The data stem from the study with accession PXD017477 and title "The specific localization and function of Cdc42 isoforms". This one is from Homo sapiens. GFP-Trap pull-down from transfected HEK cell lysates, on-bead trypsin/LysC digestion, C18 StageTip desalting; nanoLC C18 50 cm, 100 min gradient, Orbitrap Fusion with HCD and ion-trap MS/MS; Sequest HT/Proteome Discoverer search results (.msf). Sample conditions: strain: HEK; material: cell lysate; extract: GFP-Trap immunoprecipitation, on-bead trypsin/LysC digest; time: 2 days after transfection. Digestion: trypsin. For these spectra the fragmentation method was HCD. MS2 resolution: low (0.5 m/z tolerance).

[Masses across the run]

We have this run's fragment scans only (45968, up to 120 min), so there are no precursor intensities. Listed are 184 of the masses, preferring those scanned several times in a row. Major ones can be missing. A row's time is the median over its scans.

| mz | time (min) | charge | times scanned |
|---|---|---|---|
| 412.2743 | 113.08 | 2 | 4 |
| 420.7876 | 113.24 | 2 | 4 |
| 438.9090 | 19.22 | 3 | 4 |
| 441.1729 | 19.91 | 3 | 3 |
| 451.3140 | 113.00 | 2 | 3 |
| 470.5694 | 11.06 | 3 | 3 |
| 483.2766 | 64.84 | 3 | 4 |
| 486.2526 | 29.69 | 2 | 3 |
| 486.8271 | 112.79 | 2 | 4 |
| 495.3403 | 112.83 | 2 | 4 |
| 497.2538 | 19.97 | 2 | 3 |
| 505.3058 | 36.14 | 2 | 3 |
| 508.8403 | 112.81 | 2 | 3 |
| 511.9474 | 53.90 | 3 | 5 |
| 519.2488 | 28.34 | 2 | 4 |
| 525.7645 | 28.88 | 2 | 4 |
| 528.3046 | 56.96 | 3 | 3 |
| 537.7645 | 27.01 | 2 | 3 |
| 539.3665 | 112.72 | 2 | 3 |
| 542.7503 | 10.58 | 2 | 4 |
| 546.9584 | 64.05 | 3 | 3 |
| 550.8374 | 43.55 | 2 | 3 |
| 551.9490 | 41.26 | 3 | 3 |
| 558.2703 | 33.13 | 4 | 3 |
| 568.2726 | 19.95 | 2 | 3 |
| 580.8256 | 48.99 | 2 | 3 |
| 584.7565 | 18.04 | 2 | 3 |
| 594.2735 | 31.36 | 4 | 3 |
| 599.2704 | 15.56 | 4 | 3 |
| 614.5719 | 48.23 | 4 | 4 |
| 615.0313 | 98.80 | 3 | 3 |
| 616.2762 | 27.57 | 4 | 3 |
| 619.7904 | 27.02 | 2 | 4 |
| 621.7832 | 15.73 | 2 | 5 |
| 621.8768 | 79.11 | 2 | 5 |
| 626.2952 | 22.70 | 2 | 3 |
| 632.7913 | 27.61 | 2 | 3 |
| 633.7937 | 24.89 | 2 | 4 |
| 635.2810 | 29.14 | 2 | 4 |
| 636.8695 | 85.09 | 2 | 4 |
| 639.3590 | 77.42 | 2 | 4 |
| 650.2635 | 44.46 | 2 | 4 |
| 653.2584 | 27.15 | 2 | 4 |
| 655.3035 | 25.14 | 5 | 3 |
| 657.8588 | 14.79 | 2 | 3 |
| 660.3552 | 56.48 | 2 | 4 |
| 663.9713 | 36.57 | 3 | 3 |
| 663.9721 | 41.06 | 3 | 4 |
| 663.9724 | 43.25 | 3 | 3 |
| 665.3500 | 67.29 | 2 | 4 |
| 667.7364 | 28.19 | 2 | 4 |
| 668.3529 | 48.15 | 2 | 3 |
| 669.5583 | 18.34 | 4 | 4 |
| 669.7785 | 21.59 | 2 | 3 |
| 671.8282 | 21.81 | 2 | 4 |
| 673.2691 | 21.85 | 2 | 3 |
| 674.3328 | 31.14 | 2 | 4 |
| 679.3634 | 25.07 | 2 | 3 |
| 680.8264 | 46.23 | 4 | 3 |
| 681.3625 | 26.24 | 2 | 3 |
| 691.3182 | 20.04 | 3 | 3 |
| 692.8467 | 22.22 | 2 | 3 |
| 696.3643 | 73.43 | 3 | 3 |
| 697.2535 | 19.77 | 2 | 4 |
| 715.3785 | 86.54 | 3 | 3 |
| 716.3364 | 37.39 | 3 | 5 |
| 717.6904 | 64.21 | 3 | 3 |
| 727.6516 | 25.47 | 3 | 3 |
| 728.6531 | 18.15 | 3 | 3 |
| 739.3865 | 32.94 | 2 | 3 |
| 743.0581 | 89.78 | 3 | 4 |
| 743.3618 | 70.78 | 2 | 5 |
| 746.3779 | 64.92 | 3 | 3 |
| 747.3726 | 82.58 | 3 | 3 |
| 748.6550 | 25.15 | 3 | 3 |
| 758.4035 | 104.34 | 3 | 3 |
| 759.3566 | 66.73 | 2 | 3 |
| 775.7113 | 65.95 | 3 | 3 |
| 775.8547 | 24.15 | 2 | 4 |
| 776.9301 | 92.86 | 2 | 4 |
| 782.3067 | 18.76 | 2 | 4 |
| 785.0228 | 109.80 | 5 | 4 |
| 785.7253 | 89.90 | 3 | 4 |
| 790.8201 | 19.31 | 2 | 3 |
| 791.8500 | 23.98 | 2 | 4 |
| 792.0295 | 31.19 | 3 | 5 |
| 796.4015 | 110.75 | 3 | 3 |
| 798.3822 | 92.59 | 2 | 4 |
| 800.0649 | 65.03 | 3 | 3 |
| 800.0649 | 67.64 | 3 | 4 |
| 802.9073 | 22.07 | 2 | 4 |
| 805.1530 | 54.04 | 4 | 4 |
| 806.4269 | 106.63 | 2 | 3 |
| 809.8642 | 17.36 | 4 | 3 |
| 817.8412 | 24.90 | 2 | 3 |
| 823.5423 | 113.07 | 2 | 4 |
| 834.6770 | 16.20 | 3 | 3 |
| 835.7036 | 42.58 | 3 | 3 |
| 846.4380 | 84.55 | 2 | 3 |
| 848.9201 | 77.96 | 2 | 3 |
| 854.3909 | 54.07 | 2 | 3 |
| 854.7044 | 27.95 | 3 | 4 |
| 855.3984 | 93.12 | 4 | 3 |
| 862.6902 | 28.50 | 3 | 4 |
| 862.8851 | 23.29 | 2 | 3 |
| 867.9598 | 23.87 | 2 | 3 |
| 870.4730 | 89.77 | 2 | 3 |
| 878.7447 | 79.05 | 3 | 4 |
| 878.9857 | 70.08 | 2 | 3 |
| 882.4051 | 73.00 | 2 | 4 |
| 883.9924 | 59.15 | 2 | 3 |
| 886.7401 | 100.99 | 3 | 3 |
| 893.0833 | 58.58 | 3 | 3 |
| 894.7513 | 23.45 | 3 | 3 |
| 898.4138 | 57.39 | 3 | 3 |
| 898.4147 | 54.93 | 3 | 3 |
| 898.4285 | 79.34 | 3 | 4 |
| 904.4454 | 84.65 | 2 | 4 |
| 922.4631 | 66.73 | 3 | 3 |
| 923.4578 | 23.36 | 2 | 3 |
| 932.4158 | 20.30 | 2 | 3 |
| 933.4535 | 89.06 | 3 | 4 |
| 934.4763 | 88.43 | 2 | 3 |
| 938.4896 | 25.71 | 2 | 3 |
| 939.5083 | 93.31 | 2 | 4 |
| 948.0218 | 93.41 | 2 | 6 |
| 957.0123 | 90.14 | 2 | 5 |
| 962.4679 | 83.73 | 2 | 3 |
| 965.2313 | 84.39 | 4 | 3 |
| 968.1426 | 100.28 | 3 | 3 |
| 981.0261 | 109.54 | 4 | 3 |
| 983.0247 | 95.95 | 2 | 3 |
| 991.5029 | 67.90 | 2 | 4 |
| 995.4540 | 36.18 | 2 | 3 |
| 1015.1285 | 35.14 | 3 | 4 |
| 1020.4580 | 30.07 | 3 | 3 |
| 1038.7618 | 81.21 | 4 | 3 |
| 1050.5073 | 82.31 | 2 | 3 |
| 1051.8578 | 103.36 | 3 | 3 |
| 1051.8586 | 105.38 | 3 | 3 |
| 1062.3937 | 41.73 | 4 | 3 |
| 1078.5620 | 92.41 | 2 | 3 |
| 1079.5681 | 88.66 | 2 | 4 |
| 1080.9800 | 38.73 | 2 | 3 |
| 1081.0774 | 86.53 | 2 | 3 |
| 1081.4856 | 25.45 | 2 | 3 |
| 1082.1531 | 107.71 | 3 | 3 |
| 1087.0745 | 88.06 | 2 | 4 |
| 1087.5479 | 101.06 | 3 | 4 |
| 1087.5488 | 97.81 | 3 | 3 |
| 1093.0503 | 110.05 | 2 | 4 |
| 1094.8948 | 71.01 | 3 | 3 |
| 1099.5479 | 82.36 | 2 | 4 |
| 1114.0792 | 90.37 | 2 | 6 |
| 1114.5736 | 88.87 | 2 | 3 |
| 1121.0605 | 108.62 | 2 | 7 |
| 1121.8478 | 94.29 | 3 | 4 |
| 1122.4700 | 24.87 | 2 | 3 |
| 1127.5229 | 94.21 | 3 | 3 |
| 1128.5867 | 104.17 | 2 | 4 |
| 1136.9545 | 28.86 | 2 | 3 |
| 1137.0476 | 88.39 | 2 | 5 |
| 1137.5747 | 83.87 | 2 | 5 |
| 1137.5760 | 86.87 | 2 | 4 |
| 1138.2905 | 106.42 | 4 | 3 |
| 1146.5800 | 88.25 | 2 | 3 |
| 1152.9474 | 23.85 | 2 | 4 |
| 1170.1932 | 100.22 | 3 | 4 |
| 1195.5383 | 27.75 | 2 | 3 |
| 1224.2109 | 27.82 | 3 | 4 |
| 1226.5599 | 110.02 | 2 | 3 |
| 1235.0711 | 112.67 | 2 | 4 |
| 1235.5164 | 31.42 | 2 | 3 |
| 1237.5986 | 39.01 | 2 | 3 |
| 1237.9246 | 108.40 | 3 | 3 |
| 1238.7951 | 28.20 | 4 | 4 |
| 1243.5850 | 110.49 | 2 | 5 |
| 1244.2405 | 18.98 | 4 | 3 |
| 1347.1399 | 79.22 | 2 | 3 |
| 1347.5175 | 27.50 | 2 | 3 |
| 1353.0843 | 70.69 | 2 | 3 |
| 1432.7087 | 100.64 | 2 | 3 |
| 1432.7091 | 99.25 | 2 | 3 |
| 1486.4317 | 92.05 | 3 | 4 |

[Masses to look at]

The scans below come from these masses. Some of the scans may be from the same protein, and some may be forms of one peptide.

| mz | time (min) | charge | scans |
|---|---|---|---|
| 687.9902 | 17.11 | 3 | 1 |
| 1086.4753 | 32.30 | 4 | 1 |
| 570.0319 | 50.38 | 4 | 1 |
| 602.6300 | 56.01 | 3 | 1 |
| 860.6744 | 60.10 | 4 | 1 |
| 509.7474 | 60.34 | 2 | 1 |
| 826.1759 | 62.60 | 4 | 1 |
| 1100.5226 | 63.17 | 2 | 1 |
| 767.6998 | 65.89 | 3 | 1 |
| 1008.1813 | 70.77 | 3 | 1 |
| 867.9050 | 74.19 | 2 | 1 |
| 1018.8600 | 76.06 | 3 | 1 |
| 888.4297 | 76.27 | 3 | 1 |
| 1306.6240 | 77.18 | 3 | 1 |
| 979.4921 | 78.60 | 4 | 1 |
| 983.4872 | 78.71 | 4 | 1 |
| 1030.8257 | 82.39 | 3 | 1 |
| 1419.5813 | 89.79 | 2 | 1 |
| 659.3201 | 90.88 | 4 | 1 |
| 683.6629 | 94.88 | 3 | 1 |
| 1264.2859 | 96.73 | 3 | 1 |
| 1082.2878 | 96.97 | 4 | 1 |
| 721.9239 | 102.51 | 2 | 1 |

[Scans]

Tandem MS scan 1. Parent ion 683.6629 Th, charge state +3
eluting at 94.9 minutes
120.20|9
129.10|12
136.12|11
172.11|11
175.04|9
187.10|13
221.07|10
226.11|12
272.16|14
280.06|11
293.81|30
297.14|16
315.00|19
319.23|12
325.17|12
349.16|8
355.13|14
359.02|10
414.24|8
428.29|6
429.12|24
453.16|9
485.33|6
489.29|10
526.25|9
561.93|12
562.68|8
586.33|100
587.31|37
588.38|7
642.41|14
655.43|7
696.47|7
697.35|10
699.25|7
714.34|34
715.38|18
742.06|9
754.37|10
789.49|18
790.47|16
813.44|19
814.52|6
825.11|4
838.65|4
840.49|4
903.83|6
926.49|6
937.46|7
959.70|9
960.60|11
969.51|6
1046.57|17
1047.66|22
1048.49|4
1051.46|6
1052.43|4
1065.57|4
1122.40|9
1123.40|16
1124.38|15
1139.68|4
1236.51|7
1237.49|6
Putative IDs:
1. TVAEGEECAREMGVDIIAR: 0.90
Peak identities: [(789.49, "b15++"), (1046.57, "b10"), (272.16, "b3"), (359.02, "y3 or b7++"), (175.04, "y1"), (825.11, "y15++")]

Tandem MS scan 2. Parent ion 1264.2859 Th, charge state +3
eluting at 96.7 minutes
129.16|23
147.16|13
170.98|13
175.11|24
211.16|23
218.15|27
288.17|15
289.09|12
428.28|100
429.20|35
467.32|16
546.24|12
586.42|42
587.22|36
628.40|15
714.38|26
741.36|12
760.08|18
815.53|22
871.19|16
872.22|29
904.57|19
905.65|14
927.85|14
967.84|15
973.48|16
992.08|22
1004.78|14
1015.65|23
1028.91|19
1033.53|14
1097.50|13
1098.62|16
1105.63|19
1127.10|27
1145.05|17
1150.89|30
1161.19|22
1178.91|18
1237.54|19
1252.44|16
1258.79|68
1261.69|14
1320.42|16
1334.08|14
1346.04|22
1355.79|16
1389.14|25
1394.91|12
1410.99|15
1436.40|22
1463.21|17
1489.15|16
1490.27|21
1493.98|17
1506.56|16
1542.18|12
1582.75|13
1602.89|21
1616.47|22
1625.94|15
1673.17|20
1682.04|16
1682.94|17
Putative IDs:
1. LLDNMAEFFRPTEQDLQHGN(+0.98)SMNSLSSVSLPLAK: 0.10
2. LLDNMAEFFRPTEQDLQHGNSMN(+0.98)SLSSVSLPLAK: 0.10
3. LLDNMAEFFRPTEQ(+0.98)DLQHGNSMNSLSSVSLPLAK: 0.10
4. LLDNMAEFFRPTEQDLQ(+0.98)HGNSMNSLSSVSLPLAK: 0.05
Localization is not certain.
Peak identities (best match): [(428.28, "y4"), (429.20, "y4 iso1"), (1150.89, "y31+++"), (872.22, "y17++"), (218.15, "y2"), (1389.14, "b24++"), (129.16, "y1-H2O"), (1346.04, "b23++"), (1602.89, "y29++"), (1237.54, "b10"), (904.57, "b15++"), (1178.91, "y22++"), (1493.98, "y27-H2O++"), (1489.15, "b26++"), (1355.79, "y25++"), (1625.94, "b29++"), (628.40, "y6"), (147.16, "y1")]

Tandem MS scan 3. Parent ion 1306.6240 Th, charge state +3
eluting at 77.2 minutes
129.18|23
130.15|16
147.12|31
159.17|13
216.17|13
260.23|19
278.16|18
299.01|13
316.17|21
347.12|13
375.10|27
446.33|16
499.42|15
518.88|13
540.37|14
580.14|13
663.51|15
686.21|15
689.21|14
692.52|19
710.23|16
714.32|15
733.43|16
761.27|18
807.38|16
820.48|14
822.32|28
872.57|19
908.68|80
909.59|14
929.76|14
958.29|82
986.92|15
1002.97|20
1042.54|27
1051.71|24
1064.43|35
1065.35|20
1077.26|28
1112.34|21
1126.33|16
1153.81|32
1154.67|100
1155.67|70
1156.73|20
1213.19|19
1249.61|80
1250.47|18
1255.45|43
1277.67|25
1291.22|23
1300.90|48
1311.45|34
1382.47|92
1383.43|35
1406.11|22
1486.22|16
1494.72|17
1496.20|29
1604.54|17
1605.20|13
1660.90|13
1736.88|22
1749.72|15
Putative IDs:
1. ATPYNYPVPVRDDGN(+0.98)MPDVPSHPQDPQGPSLEWLK: 0.15
2. ATPYNYPVPVRDDGNMPDVPSHPQDPQGPSLEWLK picked at isotope +1: 0.15
Peak identities (best match): [(1154.67, "y10"), (1382.47, "b25++"), (958.29, "y17++"), (1249.61, "y33+++"), (908.68, "y16++"), (1155.67, "y10 iso1"), (1300.90, "precursor-H2O+++"), (1064.43, "y19++"), (147.12, "y1"), (129.18, "y1-H2O"), (1736.88, "b32++"), (260.23, "y2"), (872.57, "y7"), (1494.72, "y13"), (1486.22, "b27-H2O++"), (446.33, "y3"), (710.23, "b6"), (807.38, "b7"), (1605.20, "y29++"), (1660.90, "b15"), (159.17, "immonium W")]

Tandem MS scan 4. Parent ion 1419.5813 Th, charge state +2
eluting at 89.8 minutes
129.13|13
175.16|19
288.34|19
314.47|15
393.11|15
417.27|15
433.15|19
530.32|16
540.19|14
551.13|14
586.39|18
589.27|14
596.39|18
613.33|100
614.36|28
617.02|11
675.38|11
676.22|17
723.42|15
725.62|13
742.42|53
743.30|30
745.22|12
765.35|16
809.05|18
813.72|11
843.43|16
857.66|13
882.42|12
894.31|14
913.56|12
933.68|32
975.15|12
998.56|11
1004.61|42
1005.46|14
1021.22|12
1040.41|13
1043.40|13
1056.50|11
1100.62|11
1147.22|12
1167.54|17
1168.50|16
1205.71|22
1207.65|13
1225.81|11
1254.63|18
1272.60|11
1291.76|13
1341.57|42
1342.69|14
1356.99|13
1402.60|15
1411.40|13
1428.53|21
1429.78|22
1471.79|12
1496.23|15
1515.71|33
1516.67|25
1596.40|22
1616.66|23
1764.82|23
Putative IDs:
1. YNDDSDDSYFTSSSSYFDEPVELR: 0.99
Peak identities: [(613.33, "y5"), (742.42, "y6"), (1004.61, "y8"), (1341.57, "y11"), (1515.71, "y13"), (743.30, "y6 iso1"), (614.36, "y5 iso1"), (1516.67, "y13 iso1"), (1616.66, "y14"), (1428.53, "y12"), (288.34, "y2"), (175.16, "y1"), (809.05, "y14++"), (1254.63, "y10"), (596.39, "y5-NH3"), (1167.54, "y9"), (1168.50, "y9 iso1"), (417.27, "y3"), (393.11, "b3"), (1342.69, "y11 iso1"), (894.31, "b8-H2O"), (1005.46, "y8 iso1"), (882.42, "y15++"), (998.56, "y17-H2O++")]

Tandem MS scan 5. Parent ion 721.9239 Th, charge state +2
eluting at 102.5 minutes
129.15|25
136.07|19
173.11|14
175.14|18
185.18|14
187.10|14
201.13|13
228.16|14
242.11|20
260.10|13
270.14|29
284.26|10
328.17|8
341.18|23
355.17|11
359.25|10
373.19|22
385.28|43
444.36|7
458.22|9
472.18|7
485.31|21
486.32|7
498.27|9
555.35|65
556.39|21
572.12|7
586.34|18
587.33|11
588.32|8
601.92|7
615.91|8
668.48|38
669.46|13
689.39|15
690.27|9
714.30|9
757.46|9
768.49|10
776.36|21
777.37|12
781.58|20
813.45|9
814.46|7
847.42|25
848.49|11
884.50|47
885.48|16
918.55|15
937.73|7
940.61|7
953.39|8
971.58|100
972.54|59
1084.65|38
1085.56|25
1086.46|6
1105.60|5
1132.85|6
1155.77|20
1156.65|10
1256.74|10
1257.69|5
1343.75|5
Putative IDs:
1. VSTALSCLLGLPLR: 0.90
Peak identities: [(971.58, "y9"), (555.35, "y5"), (972.54, "y9 iso1"), (884.50, "y8"), (385.28, "y3"), (668.48, "y6"), (1084.65, "y10"), (270.14, "b3-H2O"), (1085.56, "y10 iso1"), (341.18, "b4-H2O"), (556.39, "y5 iso1"), (781.58, "y7"), (1155.77, "y11"), (175.14, "y1"), (885.48, "y8 iso1"), (187.10, "b2"), (669.46, "y6 iso1"), (260.10, "a3"), (1256.74, "y12"), (1156.65, "y11 iso1"), (359.25, "b4"), (498.27, "y4"), (757.46, "b8-H2O"), (444.36, "a5"), (472.18, "b5"), (1343.75, "y13"), (1257.69, "y12 iso1")]

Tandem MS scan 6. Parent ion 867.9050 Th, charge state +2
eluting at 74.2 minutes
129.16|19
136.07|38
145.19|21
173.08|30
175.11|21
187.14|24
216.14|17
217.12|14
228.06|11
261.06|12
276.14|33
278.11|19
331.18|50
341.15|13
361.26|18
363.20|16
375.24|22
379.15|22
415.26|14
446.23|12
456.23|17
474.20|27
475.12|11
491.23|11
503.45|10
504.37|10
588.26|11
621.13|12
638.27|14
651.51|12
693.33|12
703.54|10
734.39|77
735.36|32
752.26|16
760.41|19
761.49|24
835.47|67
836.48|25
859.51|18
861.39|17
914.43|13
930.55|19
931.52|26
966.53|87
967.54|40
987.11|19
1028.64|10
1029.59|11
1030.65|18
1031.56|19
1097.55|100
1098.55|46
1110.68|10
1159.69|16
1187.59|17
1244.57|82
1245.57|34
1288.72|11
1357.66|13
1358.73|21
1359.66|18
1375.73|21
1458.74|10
Putative IDs:
1. TACTNFMMTPYVVTR: 0.90
Peak identities: [(1097.55, "y9"), (966.53, "y8"), (1244.57, "y10"), (734.39, "y6"), (835.47, "y7"), (1098.55, "y9 iso1"), (967.54, "y8 iso1"), (136.07, "immonium Y"), (1245.57, "y10 iso1"), (276.14, "y2 or b3"), (735.36, "y6 iso1"), (173.08, "b2"), (474.20, "b5-NH3 or y4"), (836.48, "y7 iso1"), (375.24, "y3"), (175.11, "y1"), (145.19, "a2"), (1358.73, "y11"), (1359.66, "y11 iso1"), (456.23, "y4-H2O"), (752.26, "b7-NH3"), (638.27, "b6"), (491.23, "b5")]

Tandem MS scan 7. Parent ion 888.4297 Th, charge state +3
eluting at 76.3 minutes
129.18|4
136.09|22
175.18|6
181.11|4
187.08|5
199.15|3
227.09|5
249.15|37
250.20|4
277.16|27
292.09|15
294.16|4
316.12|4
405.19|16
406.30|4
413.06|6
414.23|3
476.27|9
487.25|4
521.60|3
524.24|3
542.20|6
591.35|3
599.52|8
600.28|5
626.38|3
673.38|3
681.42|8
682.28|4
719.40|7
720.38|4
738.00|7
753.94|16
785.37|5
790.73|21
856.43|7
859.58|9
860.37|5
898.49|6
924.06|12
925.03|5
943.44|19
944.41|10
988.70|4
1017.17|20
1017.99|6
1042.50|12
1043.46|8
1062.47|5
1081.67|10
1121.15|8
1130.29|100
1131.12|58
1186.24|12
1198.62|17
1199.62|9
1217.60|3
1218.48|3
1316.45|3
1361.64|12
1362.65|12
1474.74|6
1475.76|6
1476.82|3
Putative IDs:
1. IYQPEGEEGWLYGVVSHQDSITR: 0.99
Peak identities: [(1130.29, "y20++"), (249.15, "a2"), (277.16, "b2"), (136.09, "immonium Y"), (1017.17, "y18++"), (943.44, "y8"), (1198.62, "y11"), (753.94, "y20+++"), (405.19, "b3"), (1361.64, "y12"), (1042.50, "y9"), (924.06, "y16++"), (1362.65, "y12 iso1"), (944.41, "y8 iso1"), (1081.67, "y19++"), (1199.62, "y11 iso1"), (859.58, "y15++"), (476.27, "y4"), (1121.15, "y20-H2O++"), (681.42, "y12++"), (1043.46, "y9 iso1"), (738.00, "y13++"), (719.40, "y6"), (856.43, "y7"), (1474.74, "y13"), (1475.76, "y13 iso1"), (175.18, "y1"), (720.38, "y6 iso1"), (406.30, "b3 iso1"), (988.70, "y17++"), (591.35, "y5")]

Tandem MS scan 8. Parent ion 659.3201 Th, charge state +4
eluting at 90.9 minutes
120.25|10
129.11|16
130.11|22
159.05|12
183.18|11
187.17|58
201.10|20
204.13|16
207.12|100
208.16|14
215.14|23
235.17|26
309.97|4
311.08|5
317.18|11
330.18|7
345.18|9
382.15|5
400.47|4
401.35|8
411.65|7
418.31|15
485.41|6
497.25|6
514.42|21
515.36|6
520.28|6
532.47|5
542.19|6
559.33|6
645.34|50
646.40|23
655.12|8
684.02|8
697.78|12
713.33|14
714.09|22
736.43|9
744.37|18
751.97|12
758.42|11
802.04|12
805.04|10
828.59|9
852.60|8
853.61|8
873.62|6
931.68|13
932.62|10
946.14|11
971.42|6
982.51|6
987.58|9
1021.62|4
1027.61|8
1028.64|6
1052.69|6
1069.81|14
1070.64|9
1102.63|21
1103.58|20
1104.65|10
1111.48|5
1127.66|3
Putative IDs:
1. SFFDPTSQHRDWCPWVNITLGK: 0.90
Peak identities: [(207.12, "a2"), (187.17, "y2-NH3"), (645.34, "y6"), (235.17, "b2"), (646.40, "y6 iso1"), (130.11, "y1-NH3"), (514.42, "y9++ or y5-NH3"), (744.37, "y7"), (129.11, "y1-H2O"), (204.13, "y2"), (418.31, "y4"), (1069.81, "y18++"), (751.97, "y19+++"), (159.05, "immonium W"), (946.14, "b15++"), (317.18, "y3"), (1027.61, "y9"), (497.25, "b4"), (1052.69, "b17++"), (1028.64, "y9 iso1"), (382.15, "b3")]

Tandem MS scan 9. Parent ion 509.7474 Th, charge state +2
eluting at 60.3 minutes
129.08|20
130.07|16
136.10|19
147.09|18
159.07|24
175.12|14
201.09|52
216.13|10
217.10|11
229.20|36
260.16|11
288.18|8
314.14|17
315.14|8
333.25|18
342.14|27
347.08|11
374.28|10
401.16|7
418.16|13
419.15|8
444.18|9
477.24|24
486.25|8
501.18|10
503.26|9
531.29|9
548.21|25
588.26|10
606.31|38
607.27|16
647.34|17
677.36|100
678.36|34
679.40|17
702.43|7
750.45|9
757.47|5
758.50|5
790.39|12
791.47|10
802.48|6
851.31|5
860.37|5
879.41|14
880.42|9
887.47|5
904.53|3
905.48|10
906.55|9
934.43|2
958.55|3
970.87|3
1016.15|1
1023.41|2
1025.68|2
Putative IDs:
1. [+42.0106]-ADLAECNIK: 0.90
Peak identities: [(677.36, "y6"), (201.09, "a2"), (606.31, "y5"), (229.20, "b2"), (678.36, "y6 iso1"), (342.14, "b3"), (477.24, "y4"), (129.08, "y1-H2O"), (147.09, "y1"), (314.14, "a3"), (607.27, "y5 iso1"), (790.39, "y7"), (260.16, "y2"), (905.48, "y8"), (588.26, "y5-H2O"), (374.28, "y3"), (887.47, "y8-H2O")]

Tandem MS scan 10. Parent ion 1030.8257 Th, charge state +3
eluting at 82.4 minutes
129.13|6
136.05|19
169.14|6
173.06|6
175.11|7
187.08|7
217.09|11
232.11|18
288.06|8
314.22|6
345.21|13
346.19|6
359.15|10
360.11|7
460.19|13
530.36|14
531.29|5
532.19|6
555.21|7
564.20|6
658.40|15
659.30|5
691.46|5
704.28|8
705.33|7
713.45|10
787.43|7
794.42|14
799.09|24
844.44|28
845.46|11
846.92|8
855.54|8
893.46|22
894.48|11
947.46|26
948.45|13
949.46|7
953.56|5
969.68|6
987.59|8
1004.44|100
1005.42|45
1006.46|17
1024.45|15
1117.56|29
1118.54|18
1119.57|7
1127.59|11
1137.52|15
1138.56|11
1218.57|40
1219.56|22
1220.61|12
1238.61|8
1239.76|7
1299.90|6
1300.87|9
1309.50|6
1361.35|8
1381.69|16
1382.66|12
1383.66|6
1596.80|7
Putative IDs:
1. VASGNDHLVMLTADGDLYTLGCGEQGQLGR: 0.90
Peak identities: [(1004.44, "y10"), (1005.42, "y10 iso1"), (1218.57, "y12"), (1117.56, "y11"), (844.44, "y8"), (947.46, "y9"), (799.09, "b16++"), (1219.56, "y12 iso1"), (893.46, "b9"), (136.05, "immonium Y"), (1118.54, "y11 iso1"), (232.11, "y2"), (1381.69, "y13"), (1137.52, "b11"), (1024.45, "b10"), (658.40, "y6"), (530.36, "y5"), (794.42, "b8"), (948.45, "y9 iso1"), (345.21, "y3"), (1382.66, "y13 iso1"), (845.46, "y8 iso1"), (1138.56, "b11 iso1"), (894.48, "b9 iso1"), (1300.87, "b26-H2O++"), (855.54, "b17++"), (1238.61, "b12"), (1239.76, "b12 iso1"), (787.43, "y7"), (175.11, "y1"), (1596.80, "b16"), (173.06, "y3++"), (659.30, "y6 iso1"), (691.46, "y13++"), (531.29, "y5 iso1")]

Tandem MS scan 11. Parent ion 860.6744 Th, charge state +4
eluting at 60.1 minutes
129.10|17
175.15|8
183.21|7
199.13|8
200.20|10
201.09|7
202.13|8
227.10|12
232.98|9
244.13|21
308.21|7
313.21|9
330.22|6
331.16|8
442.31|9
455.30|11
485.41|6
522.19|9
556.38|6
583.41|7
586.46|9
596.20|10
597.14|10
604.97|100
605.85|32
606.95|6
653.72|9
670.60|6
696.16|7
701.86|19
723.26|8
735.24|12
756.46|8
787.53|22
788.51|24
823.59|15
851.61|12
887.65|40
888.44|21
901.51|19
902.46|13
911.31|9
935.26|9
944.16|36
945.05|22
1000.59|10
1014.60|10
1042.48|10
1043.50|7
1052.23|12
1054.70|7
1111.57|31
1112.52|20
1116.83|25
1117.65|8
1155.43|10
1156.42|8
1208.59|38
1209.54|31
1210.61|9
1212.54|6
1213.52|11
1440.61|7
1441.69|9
Putative IDs:
1. NSEKFEKPENEIEAQLICEPPINGSSTPNPK: 0.90
Peak identities: [(604.97, "y12++"), (887.65, "b15++"), (1208.59, "y12"), (944.16, "b16++"), (1209.54, "y12 iso1"), (1111.57, "y11"), (1116.83, "b19++"), (787.53, "y8"), (244.13, "y2"), (1112.52, "y11 iso1"), (901.51, "y9"), (701.86, "b18+++"), (129.10, "y1-H2O"), (823.59, "b14++"), (902.46, "y9 iso1"), (1052.23, "b18++"), (735.24, "b6"), (227.10, "y2-NH3"), (455.30, "y4"), (1213.52, "b21++"), (1014.60, "y10"), (1000.59, "b17++"), (313.21, "b3-H2O or y6-H2O++"), (442.31, "b4-NH3 or y9-H2O++"), (723.26, "b12++"), (202.13, "b2"), (331.16, "b3"), (1440.61, "y14"), (1054.70, "y20++")]

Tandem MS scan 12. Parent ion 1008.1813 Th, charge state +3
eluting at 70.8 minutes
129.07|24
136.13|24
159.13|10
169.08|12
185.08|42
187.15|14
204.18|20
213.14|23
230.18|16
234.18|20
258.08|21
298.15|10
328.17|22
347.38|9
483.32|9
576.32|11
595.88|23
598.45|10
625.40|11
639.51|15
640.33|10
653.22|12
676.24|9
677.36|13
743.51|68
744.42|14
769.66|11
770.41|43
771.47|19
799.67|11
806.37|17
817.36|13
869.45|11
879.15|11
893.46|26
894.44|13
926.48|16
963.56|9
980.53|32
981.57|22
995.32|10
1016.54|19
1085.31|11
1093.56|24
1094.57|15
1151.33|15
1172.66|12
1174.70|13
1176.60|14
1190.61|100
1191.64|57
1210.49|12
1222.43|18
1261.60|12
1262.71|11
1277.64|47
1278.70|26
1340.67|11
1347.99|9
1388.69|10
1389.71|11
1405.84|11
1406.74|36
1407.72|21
Putative IDs:
1. VIDPVTGKPCAGTTYLESPLSSETTQLSK: 0.90
Peak identities: [(1190.61, "y11"), (743.51, "b15-H2O++"), (1191.64, "y11 iso1"), (1277.64, "y12"), (185.08, "a2"), (1406.74, "y13"), (980.53, "y9"), (893.46, "y8"), (1278.70, "y12 iso1"), (136.13, "immonium Y"), (1093.56, "y10"), (129.07, "y1-H2O"), (213.14, "b2"), (595.88, "y11++"), (981.57, "y9 iso1"), (328.17, "b3"), (1407.72, "y13 iso1"), (234.18, "y2"), (806.37, "y7"), (639.51, "y12++"), (1094.57, "y10 iso1"), (677.36, "y6"), (894.44, "y8 iso1"), (1340.67, "b14"), (1405.84, "y27++"), (576.32, "y5"), (625.40, "b6"), (1388.69, "y13-H2O")]

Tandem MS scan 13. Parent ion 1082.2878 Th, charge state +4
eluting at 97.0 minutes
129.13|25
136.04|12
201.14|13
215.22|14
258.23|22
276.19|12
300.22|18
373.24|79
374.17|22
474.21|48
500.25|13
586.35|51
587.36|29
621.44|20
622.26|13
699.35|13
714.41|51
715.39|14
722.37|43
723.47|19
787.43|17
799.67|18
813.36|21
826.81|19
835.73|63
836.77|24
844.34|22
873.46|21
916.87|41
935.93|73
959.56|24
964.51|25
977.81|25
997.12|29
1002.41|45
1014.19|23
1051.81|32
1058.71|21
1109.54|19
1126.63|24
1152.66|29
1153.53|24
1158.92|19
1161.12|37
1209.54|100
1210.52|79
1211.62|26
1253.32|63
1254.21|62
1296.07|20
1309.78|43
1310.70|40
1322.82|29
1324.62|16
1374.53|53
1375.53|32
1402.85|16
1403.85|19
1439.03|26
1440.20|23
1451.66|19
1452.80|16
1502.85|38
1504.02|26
Putative IDs:
1. STPGLRPQHLSGLEMIRDLCDGQLEGAEIGSTEITFTPEK: 0.90
Peak identities: [(1209.54, "y11"), (1210.52, "y11 iso1"), (373.24, "y3"), (935.93, "b26+++"), (835.73, "y7 or b23+++"), (1253.32, "b23++"), (1374.53, "b25++"), (474.21, "y4"), (1002.41, "b28+++"), (1309.78, "b24++"), (722.37, "y6"), (916.87, "b25+++"), (1502.85, "b28++"), (1051.81, "b19++ or y29+++"), (1322.82, "y12"), (1152.66, "y10"), (964.51, "y8"), (129.13, "y1-H2O"), (959.56, "b27+++"), (1153.53, "y10 iso1"), (258.23, "a3 or y2-H2O"), (374.17, "y3 iso1"), (621.44, "y5"), (723.47, "y6 iso1"), (1451.66, "y13"), (1402.85, "b26++"), (1452.80, "y13 iso1"), (276.19, "y2")]

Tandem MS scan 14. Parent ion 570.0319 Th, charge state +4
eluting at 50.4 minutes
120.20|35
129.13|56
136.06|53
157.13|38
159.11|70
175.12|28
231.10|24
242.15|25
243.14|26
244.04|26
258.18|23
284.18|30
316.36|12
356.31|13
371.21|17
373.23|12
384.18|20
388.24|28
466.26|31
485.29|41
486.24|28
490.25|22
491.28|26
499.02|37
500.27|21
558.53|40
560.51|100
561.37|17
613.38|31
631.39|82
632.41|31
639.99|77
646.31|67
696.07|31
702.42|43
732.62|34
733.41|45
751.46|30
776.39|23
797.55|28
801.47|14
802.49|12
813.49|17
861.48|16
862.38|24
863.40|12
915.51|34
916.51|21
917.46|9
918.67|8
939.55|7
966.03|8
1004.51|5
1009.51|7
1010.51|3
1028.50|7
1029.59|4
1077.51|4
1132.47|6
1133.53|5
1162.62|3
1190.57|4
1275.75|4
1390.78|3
Putative IDs:
1. QSGEPFLQDGSCINVAPHLHK: 0.90
Peak identities: [(631.39, "y5"), (646.31, "b6"), (129.13, "y1-H2O"), (702.42, "y6"), (120.20, "immonium F"), (915.51, "y8"), (613.38, "y5-H2O"), (632.41, "y5 iso1"), (696.07, "y13++"), (284.18, "y2"), (916.51, "y8 iso1"), (384.18, "b4-H2O"), (801.47, "y7"), (316.36, "y5++"), (1028.50, "y9"), (1275.75, "y12"), (1029.59, "y9 iso1"), (1390.78, "y13")]

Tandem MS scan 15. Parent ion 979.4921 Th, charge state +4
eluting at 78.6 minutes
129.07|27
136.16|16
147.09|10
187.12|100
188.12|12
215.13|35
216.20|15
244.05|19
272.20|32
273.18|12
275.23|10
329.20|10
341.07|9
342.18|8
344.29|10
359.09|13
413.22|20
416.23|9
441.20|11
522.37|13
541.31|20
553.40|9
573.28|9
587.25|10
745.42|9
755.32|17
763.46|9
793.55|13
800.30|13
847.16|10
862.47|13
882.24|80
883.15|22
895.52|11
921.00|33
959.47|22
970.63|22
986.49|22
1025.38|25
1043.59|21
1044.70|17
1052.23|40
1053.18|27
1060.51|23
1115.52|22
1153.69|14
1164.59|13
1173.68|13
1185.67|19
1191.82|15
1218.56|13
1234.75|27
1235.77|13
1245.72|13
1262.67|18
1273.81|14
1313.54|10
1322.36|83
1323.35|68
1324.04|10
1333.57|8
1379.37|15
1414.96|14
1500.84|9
Putative IDs:
1. TLENDEEQEALPSLDKPGWYSQGNAVHLYELLKK: 0.90
Peak identities: [(187.12, "a2"), (1322.36, "y23++"), (882.24, "y15++ or y23+++"), (1052.23, "y18++"), (215.13, "b2"), (129.07, "y1-H2O"), (959.47, "b8"), (986.49, "y26+++"), (1043.59, "y8"), (1044.70, "y8 iso1"), (136.16, "immonium Y"), (1273.81, "y22++"), (1173.68, "y20++"), (793.55, "y6"), (522.37, "y8++"), (441.20, "b4-NH3"), (275.23, "y2"), (344.29, "b3"), (147.09, "y1"), (573.28, "b5")]

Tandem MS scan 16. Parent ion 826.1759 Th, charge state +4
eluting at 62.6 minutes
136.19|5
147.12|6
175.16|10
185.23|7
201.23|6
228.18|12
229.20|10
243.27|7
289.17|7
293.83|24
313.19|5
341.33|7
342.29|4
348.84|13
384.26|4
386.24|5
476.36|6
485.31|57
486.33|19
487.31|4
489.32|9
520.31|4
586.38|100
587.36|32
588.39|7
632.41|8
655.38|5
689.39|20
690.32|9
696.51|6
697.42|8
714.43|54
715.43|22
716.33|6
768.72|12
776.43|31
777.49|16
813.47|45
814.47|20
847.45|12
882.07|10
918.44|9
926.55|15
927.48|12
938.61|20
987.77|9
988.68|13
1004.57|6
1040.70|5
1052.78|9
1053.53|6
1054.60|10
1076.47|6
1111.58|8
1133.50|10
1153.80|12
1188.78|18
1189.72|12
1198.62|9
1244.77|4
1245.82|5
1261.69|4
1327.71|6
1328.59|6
Putative IDs:
1. GAPGAAGSWGRPVGPLARRGCCSAPGTPEVPLTR: 0.90
Peak identities: [(714.43, "y6"), (715.43, "y6 iso1"), (175.16, "y1"), (697.42, "y6-NH3"), (1328.59, "y13 iso1"), (1327.71, "y13"), (696.51, "y6-H2O"), (1245.82, "y24++")]

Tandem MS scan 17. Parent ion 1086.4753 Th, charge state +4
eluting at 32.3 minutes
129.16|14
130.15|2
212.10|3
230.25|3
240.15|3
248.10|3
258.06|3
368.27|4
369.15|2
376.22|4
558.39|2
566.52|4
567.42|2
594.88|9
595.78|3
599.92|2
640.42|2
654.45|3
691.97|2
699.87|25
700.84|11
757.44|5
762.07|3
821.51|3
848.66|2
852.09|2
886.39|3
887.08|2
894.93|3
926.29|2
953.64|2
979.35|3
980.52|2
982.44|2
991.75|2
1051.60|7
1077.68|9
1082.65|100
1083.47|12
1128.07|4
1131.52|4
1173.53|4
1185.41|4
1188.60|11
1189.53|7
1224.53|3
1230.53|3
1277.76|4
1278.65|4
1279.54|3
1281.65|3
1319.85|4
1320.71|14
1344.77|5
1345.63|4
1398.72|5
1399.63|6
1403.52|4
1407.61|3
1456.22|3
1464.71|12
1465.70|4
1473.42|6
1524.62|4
Putative IDs:
1. QEKPVNGEDKGDSGVDTQNSEGNADEEDPLGPNCYYDKTK: 0.90
Peak identities: [(699.87, "y12++"), (129.16, "y1-H2O"), (1188.60, "y10"), (594.88, "y10++"), (1189.53, "y10 iso1"), (1473.42, "b28++"), (1344.77, "y24++"), (1398.72, "y12"), (757.44, "y13++"), (1131.52, "y9"), (376.22, "y3"), (240.15, "b2-H2O"), (258.06, "b2"), (248.10, "y2"), (654.45, "y5"), (886.39, "y15++")]

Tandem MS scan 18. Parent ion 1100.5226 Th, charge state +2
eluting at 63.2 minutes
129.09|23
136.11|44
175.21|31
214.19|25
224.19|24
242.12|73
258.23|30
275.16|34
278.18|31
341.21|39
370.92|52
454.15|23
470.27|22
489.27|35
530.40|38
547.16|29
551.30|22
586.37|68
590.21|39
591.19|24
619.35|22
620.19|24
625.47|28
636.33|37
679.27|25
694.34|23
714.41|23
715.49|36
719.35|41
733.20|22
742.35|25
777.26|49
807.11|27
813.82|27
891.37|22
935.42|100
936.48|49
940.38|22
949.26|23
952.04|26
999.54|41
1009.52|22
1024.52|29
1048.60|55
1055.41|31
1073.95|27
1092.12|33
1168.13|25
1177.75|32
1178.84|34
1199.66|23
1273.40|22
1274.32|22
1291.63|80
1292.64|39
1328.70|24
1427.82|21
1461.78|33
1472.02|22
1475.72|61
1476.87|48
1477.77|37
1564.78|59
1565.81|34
Putative IDs:
1. ASTVNYCGLNEISEETTIQK: 0.90
Peak identities: [(935.42, "y8"), (1291.63, "y11"), (242.12, "b3-H2O"), (1564.78, "y14"), (1048.60, "y9"), (936.48, "y8 iso1"), (136.11, "immonium Y"), (719.35, "y6"), (1292.64, "y11 iso1"), (341.21, "b4-H2O"), (590.21, "y5"), (636.33, "b6"), (489.27, "y4"), (1565.81, "y14 iso1"), (275.16, "y2"), (1461.78, "y13"), (1177.75, "y10"), (129.09, "y1-H2O"), (891.37, "b9-H2O"), (619.35, "b6-NH3")]

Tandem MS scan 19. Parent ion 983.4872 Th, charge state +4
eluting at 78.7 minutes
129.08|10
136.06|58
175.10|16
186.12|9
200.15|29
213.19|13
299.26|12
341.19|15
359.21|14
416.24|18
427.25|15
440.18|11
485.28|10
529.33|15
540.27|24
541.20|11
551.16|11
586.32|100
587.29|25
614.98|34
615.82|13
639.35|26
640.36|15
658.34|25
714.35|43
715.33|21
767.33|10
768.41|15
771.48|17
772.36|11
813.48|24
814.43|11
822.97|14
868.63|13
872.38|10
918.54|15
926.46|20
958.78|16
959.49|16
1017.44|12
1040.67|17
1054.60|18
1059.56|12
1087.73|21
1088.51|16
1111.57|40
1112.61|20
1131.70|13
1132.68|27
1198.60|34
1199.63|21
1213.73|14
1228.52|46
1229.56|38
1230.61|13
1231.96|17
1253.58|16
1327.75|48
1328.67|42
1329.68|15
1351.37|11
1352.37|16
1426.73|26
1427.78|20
Putative IDs:
1. ACYLSINPQKDETLETEKAQYYLPDGSTIEIGPSR picked at isotope +1: 0.85
Peak identities: [(136.06, "immonium Y"), (1228.52, "y12"), (1229.56, "y12 iso1"), (614.98, "y12++"), (1198.60, "y32+++"), (658.34, "y6"), (416.24, "y4"), (771.48, "y7"), (959.49, "y9"), (175.10, "y1 or b2"), (529.33, "y5"), (341.19, "y3-H2O"), (1213.73, "b21++"), (359.21, "y3"), (1131.70, "y11 or y30+++"), (772.36, "y7 iso1"), (872.38, "y8")]

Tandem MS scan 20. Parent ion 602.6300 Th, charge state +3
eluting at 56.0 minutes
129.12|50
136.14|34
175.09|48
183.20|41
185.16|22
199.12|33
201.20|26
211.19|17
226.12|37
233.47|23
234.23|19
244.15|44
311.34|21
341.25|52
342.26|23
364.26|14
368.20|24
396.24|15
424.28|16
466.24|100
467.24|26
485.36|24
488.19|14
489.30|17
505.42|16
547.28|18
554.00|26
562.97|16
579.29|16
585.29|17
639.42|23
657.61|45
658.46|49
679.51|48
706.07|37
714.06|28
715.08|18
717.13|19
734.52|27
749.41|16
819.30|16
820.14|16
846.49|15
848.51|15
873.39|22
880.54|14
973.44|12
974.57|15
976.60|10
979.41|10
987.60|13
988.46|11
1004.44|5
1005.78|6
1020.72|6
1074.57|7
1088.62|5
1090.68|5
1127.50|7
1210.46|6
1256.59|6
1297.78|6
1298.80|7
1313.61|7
Putative IDs:
1. AGPLGPGPGDGCFTLPGHR: 0.90
Peak identities: [(466.24, "y4"), (129.12, "b2"), (175.09, "y1"), (657.61, "y13++"), (226.12, "b3"), (706.07, "y14++"), (734.52, "y15++"), (467.24, "y4 iso1"), (485.36, "y9-H2O++"), (368.20, "a5 or y10+++"), (185.16, "y3++"), (819.30, "b10"), (579.29, "y5"), (396.24, "b5"), (987.60, "y9"), (979.41, "b12"), (1313.61, "y13"), (1256.59, "y12")]

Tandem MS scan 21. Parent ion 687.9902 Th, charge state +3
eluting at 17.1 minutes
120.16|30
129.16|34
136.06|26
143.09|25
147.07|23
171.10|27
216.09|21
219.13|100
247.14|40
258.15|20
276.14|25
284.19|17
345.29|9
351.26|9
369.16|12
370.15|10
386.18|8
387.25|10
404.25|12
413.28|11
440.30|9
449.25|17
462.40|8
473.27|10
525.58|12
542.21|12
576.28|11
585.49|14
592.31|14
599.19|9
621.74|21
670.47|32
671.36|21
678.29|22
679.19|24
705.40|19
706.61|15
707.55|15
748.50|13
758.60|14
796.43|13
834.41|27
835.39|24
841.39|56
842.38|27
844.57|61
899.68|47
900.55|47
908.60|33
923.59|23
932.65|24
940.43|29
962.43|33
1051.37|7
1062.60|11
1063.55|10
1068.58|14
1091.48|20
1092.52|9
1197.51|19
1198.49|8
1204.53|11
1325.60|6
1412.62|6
Putative IDs:
1. VFQSSTSQEQVYNDCAKK: 0.90
Peak identities: [(219.13, "a2"), (844.57, "y15++"), (841.39, "y7"), (247.14, "b2"), (129.16, "y1-H2O"), (908.60, "y16++"), (120.16, "immonium F"), (940.43, "y8"), (842.38, "y7 iso1"), (136.06, "immonium Y"), (147.07, "y1"), (678.29, "y6"), (258.15, "y2-NH3"), (1197.51, "y10"), (449.25, "y4"), (1068.58, "y9"), (748.50, "y13-H2O++"), (1204.53, "b11-NH3"), (599.19, "y10++"), (1198.49, "y10 iso1"), (1051.37, "y9-NH3"), (1412.62, "y12"), (1325.60, "y11")]

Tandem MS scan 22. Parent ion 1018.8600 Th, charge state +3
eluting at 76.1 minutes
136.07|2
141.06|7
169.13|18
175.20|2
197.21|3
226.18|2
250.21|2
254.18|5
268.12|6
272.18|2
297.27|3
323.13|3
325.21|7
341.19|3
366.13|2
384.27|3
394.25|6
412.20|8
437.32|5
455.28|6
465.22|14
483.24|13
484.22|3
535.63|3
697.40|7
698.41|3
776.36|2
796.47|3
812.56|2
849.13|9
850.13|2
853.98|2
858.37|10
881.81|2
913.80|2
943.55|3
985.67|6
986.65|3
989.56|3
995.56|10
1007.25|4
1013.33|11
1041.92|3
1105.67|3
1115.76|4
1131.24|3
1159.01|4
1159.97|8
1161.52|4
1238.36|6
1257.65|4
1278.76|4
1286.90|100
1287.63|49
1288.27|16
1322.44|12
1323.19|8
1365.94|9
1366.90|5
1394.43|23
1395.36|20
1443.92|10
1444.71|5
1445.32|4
Putative IDs:
1. APVGSAPGTSFLGSEPARDNSLFVPTPVQR: 0.99
Peak identities: [(1286.90, "y24++"), (1394.43, "y27++"), (169.13, "b2"), (465.22, "b6-H2O"), (483.24, "b6"), (1322.44, "y25++"), (995.56, "y29+++"), (1443.92, "y28++"), (858.37, "y24+++"), (849.13, "y15++"), (1365.94, "y26++"), (412.20, "b5"), (141.06, "a2"), (697.40, "y6"), (325.21, "b4"), (1238.36, "y23++"), (455.28, "a6"), (985.67, "y18++"), (268.12, "b3"), (394.25, "b5-H2O"), (1115.76, "y20++"), (1257.65, "y11"), (1278.76, "b26++"), (1159.01, "y21++"), (698.41, "y6 iso1"), (484.22, "b6 iso1"), (943.55, "y8"), (796.47, "y7"), (175.20, "y1")]

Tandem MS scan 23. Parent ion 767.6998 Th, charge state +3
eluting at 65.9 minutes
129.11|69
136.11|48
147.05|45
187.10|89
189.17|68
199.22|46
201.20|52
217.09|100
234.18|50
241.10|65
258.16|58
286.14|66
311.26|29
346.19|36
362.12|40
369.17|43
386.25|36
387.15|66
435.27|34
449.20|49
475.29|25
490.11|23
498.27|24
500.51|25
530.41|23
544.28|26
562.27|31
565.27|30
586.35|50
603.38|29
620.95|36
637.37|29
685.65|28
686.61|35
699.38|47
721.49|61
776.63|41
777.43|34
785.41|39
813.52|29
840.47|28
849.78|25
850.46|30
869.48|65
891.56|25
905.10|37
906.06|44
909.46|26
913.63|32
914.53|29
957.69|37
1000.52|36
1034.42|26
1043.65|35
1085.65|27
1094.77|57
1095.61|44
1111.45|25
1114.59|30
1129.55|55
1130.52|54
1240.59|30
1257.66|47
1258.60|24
Putative IDs:
1. ICEEQEQALQEMGLHLSQSK: 0.90
Peak identities: [(217.09, "b2"), (129.11, "y1-H2O"), (189.17, "a2"), (869.48, "y8"), (721.49, "y13++"), (1094.77, "y19++"), (1129.55, "y10"), (234.18, "y2"), (449.20, "y4"), (1257.66, "y11"), (699.38, "y6"), (147.05, "y1"), (362.12, "y3"), (785.41, "y14++"), (346.19, "b3"), (1000.52, "y9"), (435.27, "y8++"), (562.27, "y5"), (565.27, "y10++"), (603.38, "b5"), (685.65, "y12++"), (1085.65, "y19-H2O++"), (544.28, "y5-H2O"), (475.29, "b4 or y13-H2O+++"), (849.78, "y15++"), (1258.60, "y11 iso1")]

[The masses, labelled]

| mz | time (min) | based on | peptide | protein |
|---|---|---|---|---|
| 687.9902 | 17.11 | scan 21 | VFQSSTSQEQVYNDCAKK | KIF5B |
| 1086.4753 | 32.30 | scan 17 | QEKPVNGEDKGDSGVDTQNSEGNADEEDPLGPNCYYDKTK | LSM14A |
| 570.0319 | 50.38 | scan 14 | QSGEPFLQDGSCINVAPHLHK | KDM3B |
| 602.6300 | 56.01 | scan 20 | AGPLGPGPGDGCFTLPGHR | ARVCF |
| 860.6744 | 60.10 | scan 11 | NSEKFEKPENEIEAQLICEPPINGSSTPNPK | NEDD1 |
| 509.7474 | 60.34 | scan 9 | [+42.0106]-ADLAECNIK | KIF5B |
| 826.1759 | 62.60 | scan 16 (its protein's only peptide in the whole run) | GAPGAAGSWGRPVGPLARRGCCSAPGTPEVPLTR | D2HGDH (rests on one peptide) |
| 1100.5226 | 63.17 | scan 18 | ASTVNYCGLNEISEETTIQK | CEP44 |
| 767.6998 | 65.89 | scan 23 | ICEEQEQALQEMGLHLSQSK | RUFY1 |
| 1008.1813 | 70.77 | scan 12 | VIDPVTGKPCAGTTYLESPLSSETTQLSK | MRPS17 |
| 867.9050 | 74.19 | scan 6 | TACTNFMMTPYVVTR | MAPK9 |
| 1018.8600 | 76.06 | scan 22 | APVGSAPGTSFLGSEPARDNSLFVPTPVQR | PHYHD1 |
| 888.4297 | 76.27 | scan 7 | IYQPEGEEGWLYGVVSHQDSITR | KDM3B |
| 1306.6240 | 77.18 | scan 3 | ATPYNYPVPVRDDGN(+0.98)MPDVPSHPQDPQGPSLEWLK (only a guess) | NDUFA3, if the peptide is right |
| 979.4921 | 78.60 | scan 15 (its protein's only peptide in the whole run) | TLENDEEQEALPSLDKPGWYSQGNAVHLYELLKK | NT5DC1 (rests on one peptide) |
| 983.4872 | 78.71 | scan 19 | ACYLSINPQKDETLETEKAQYYLPDGSTIEIGPSR picked at isotope +1 | ACTR1A |
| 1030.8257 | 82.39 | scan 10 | VASGNDHLVMLTADGDLYTLGCGEQGQLGR | RCC1 |
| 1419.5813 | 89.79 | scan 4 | YNDDSDDSYFTSSSSYFDEPVELR | ARFGAP3 |
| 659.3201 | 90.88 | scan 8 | SFFDPTSQHRDWCPWVNITLGK | ZC3HC1 |
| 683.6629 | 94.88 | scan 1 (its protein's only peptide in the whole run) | TVAEGEECAREMGVDIIAR | CAVIN4 (rests on one peptide) |
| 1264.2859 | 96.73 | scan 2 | LLDNMAEFFRPTEQDLQHGN(+0.98)SMNSLSSVSLPLAK (only a guess) | PEX3, if the peptide is right |
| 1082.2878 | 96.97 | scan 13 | STPGLRPQHLSGLEMIRDLCDGQLEGAEIGSTEITFTPEK | RTCA |
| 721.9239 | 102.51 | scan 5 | VSTALSCLLGLPLR | RTCA |

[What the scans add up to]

- Scans 5 and 13: 2 peptides of RNA 3'-terminal phosphate cyclase (RTCA, O00442). These scans cover residues 22-35 and 44-83 of its 366 residues.
- Scans 7 and 14: 2 peptides of Lysine-specific demethylase 3B (KDM3B, Q7LBC6). These scans cover residues 205-227 and 893-913 of its 1761 residues.
- Scans 9 and 21: 2 peptides of Kinesin-1 heavy chain (KIF5B, P33176). These scans cover residues 2-10 and 51-68 of its 963 residues.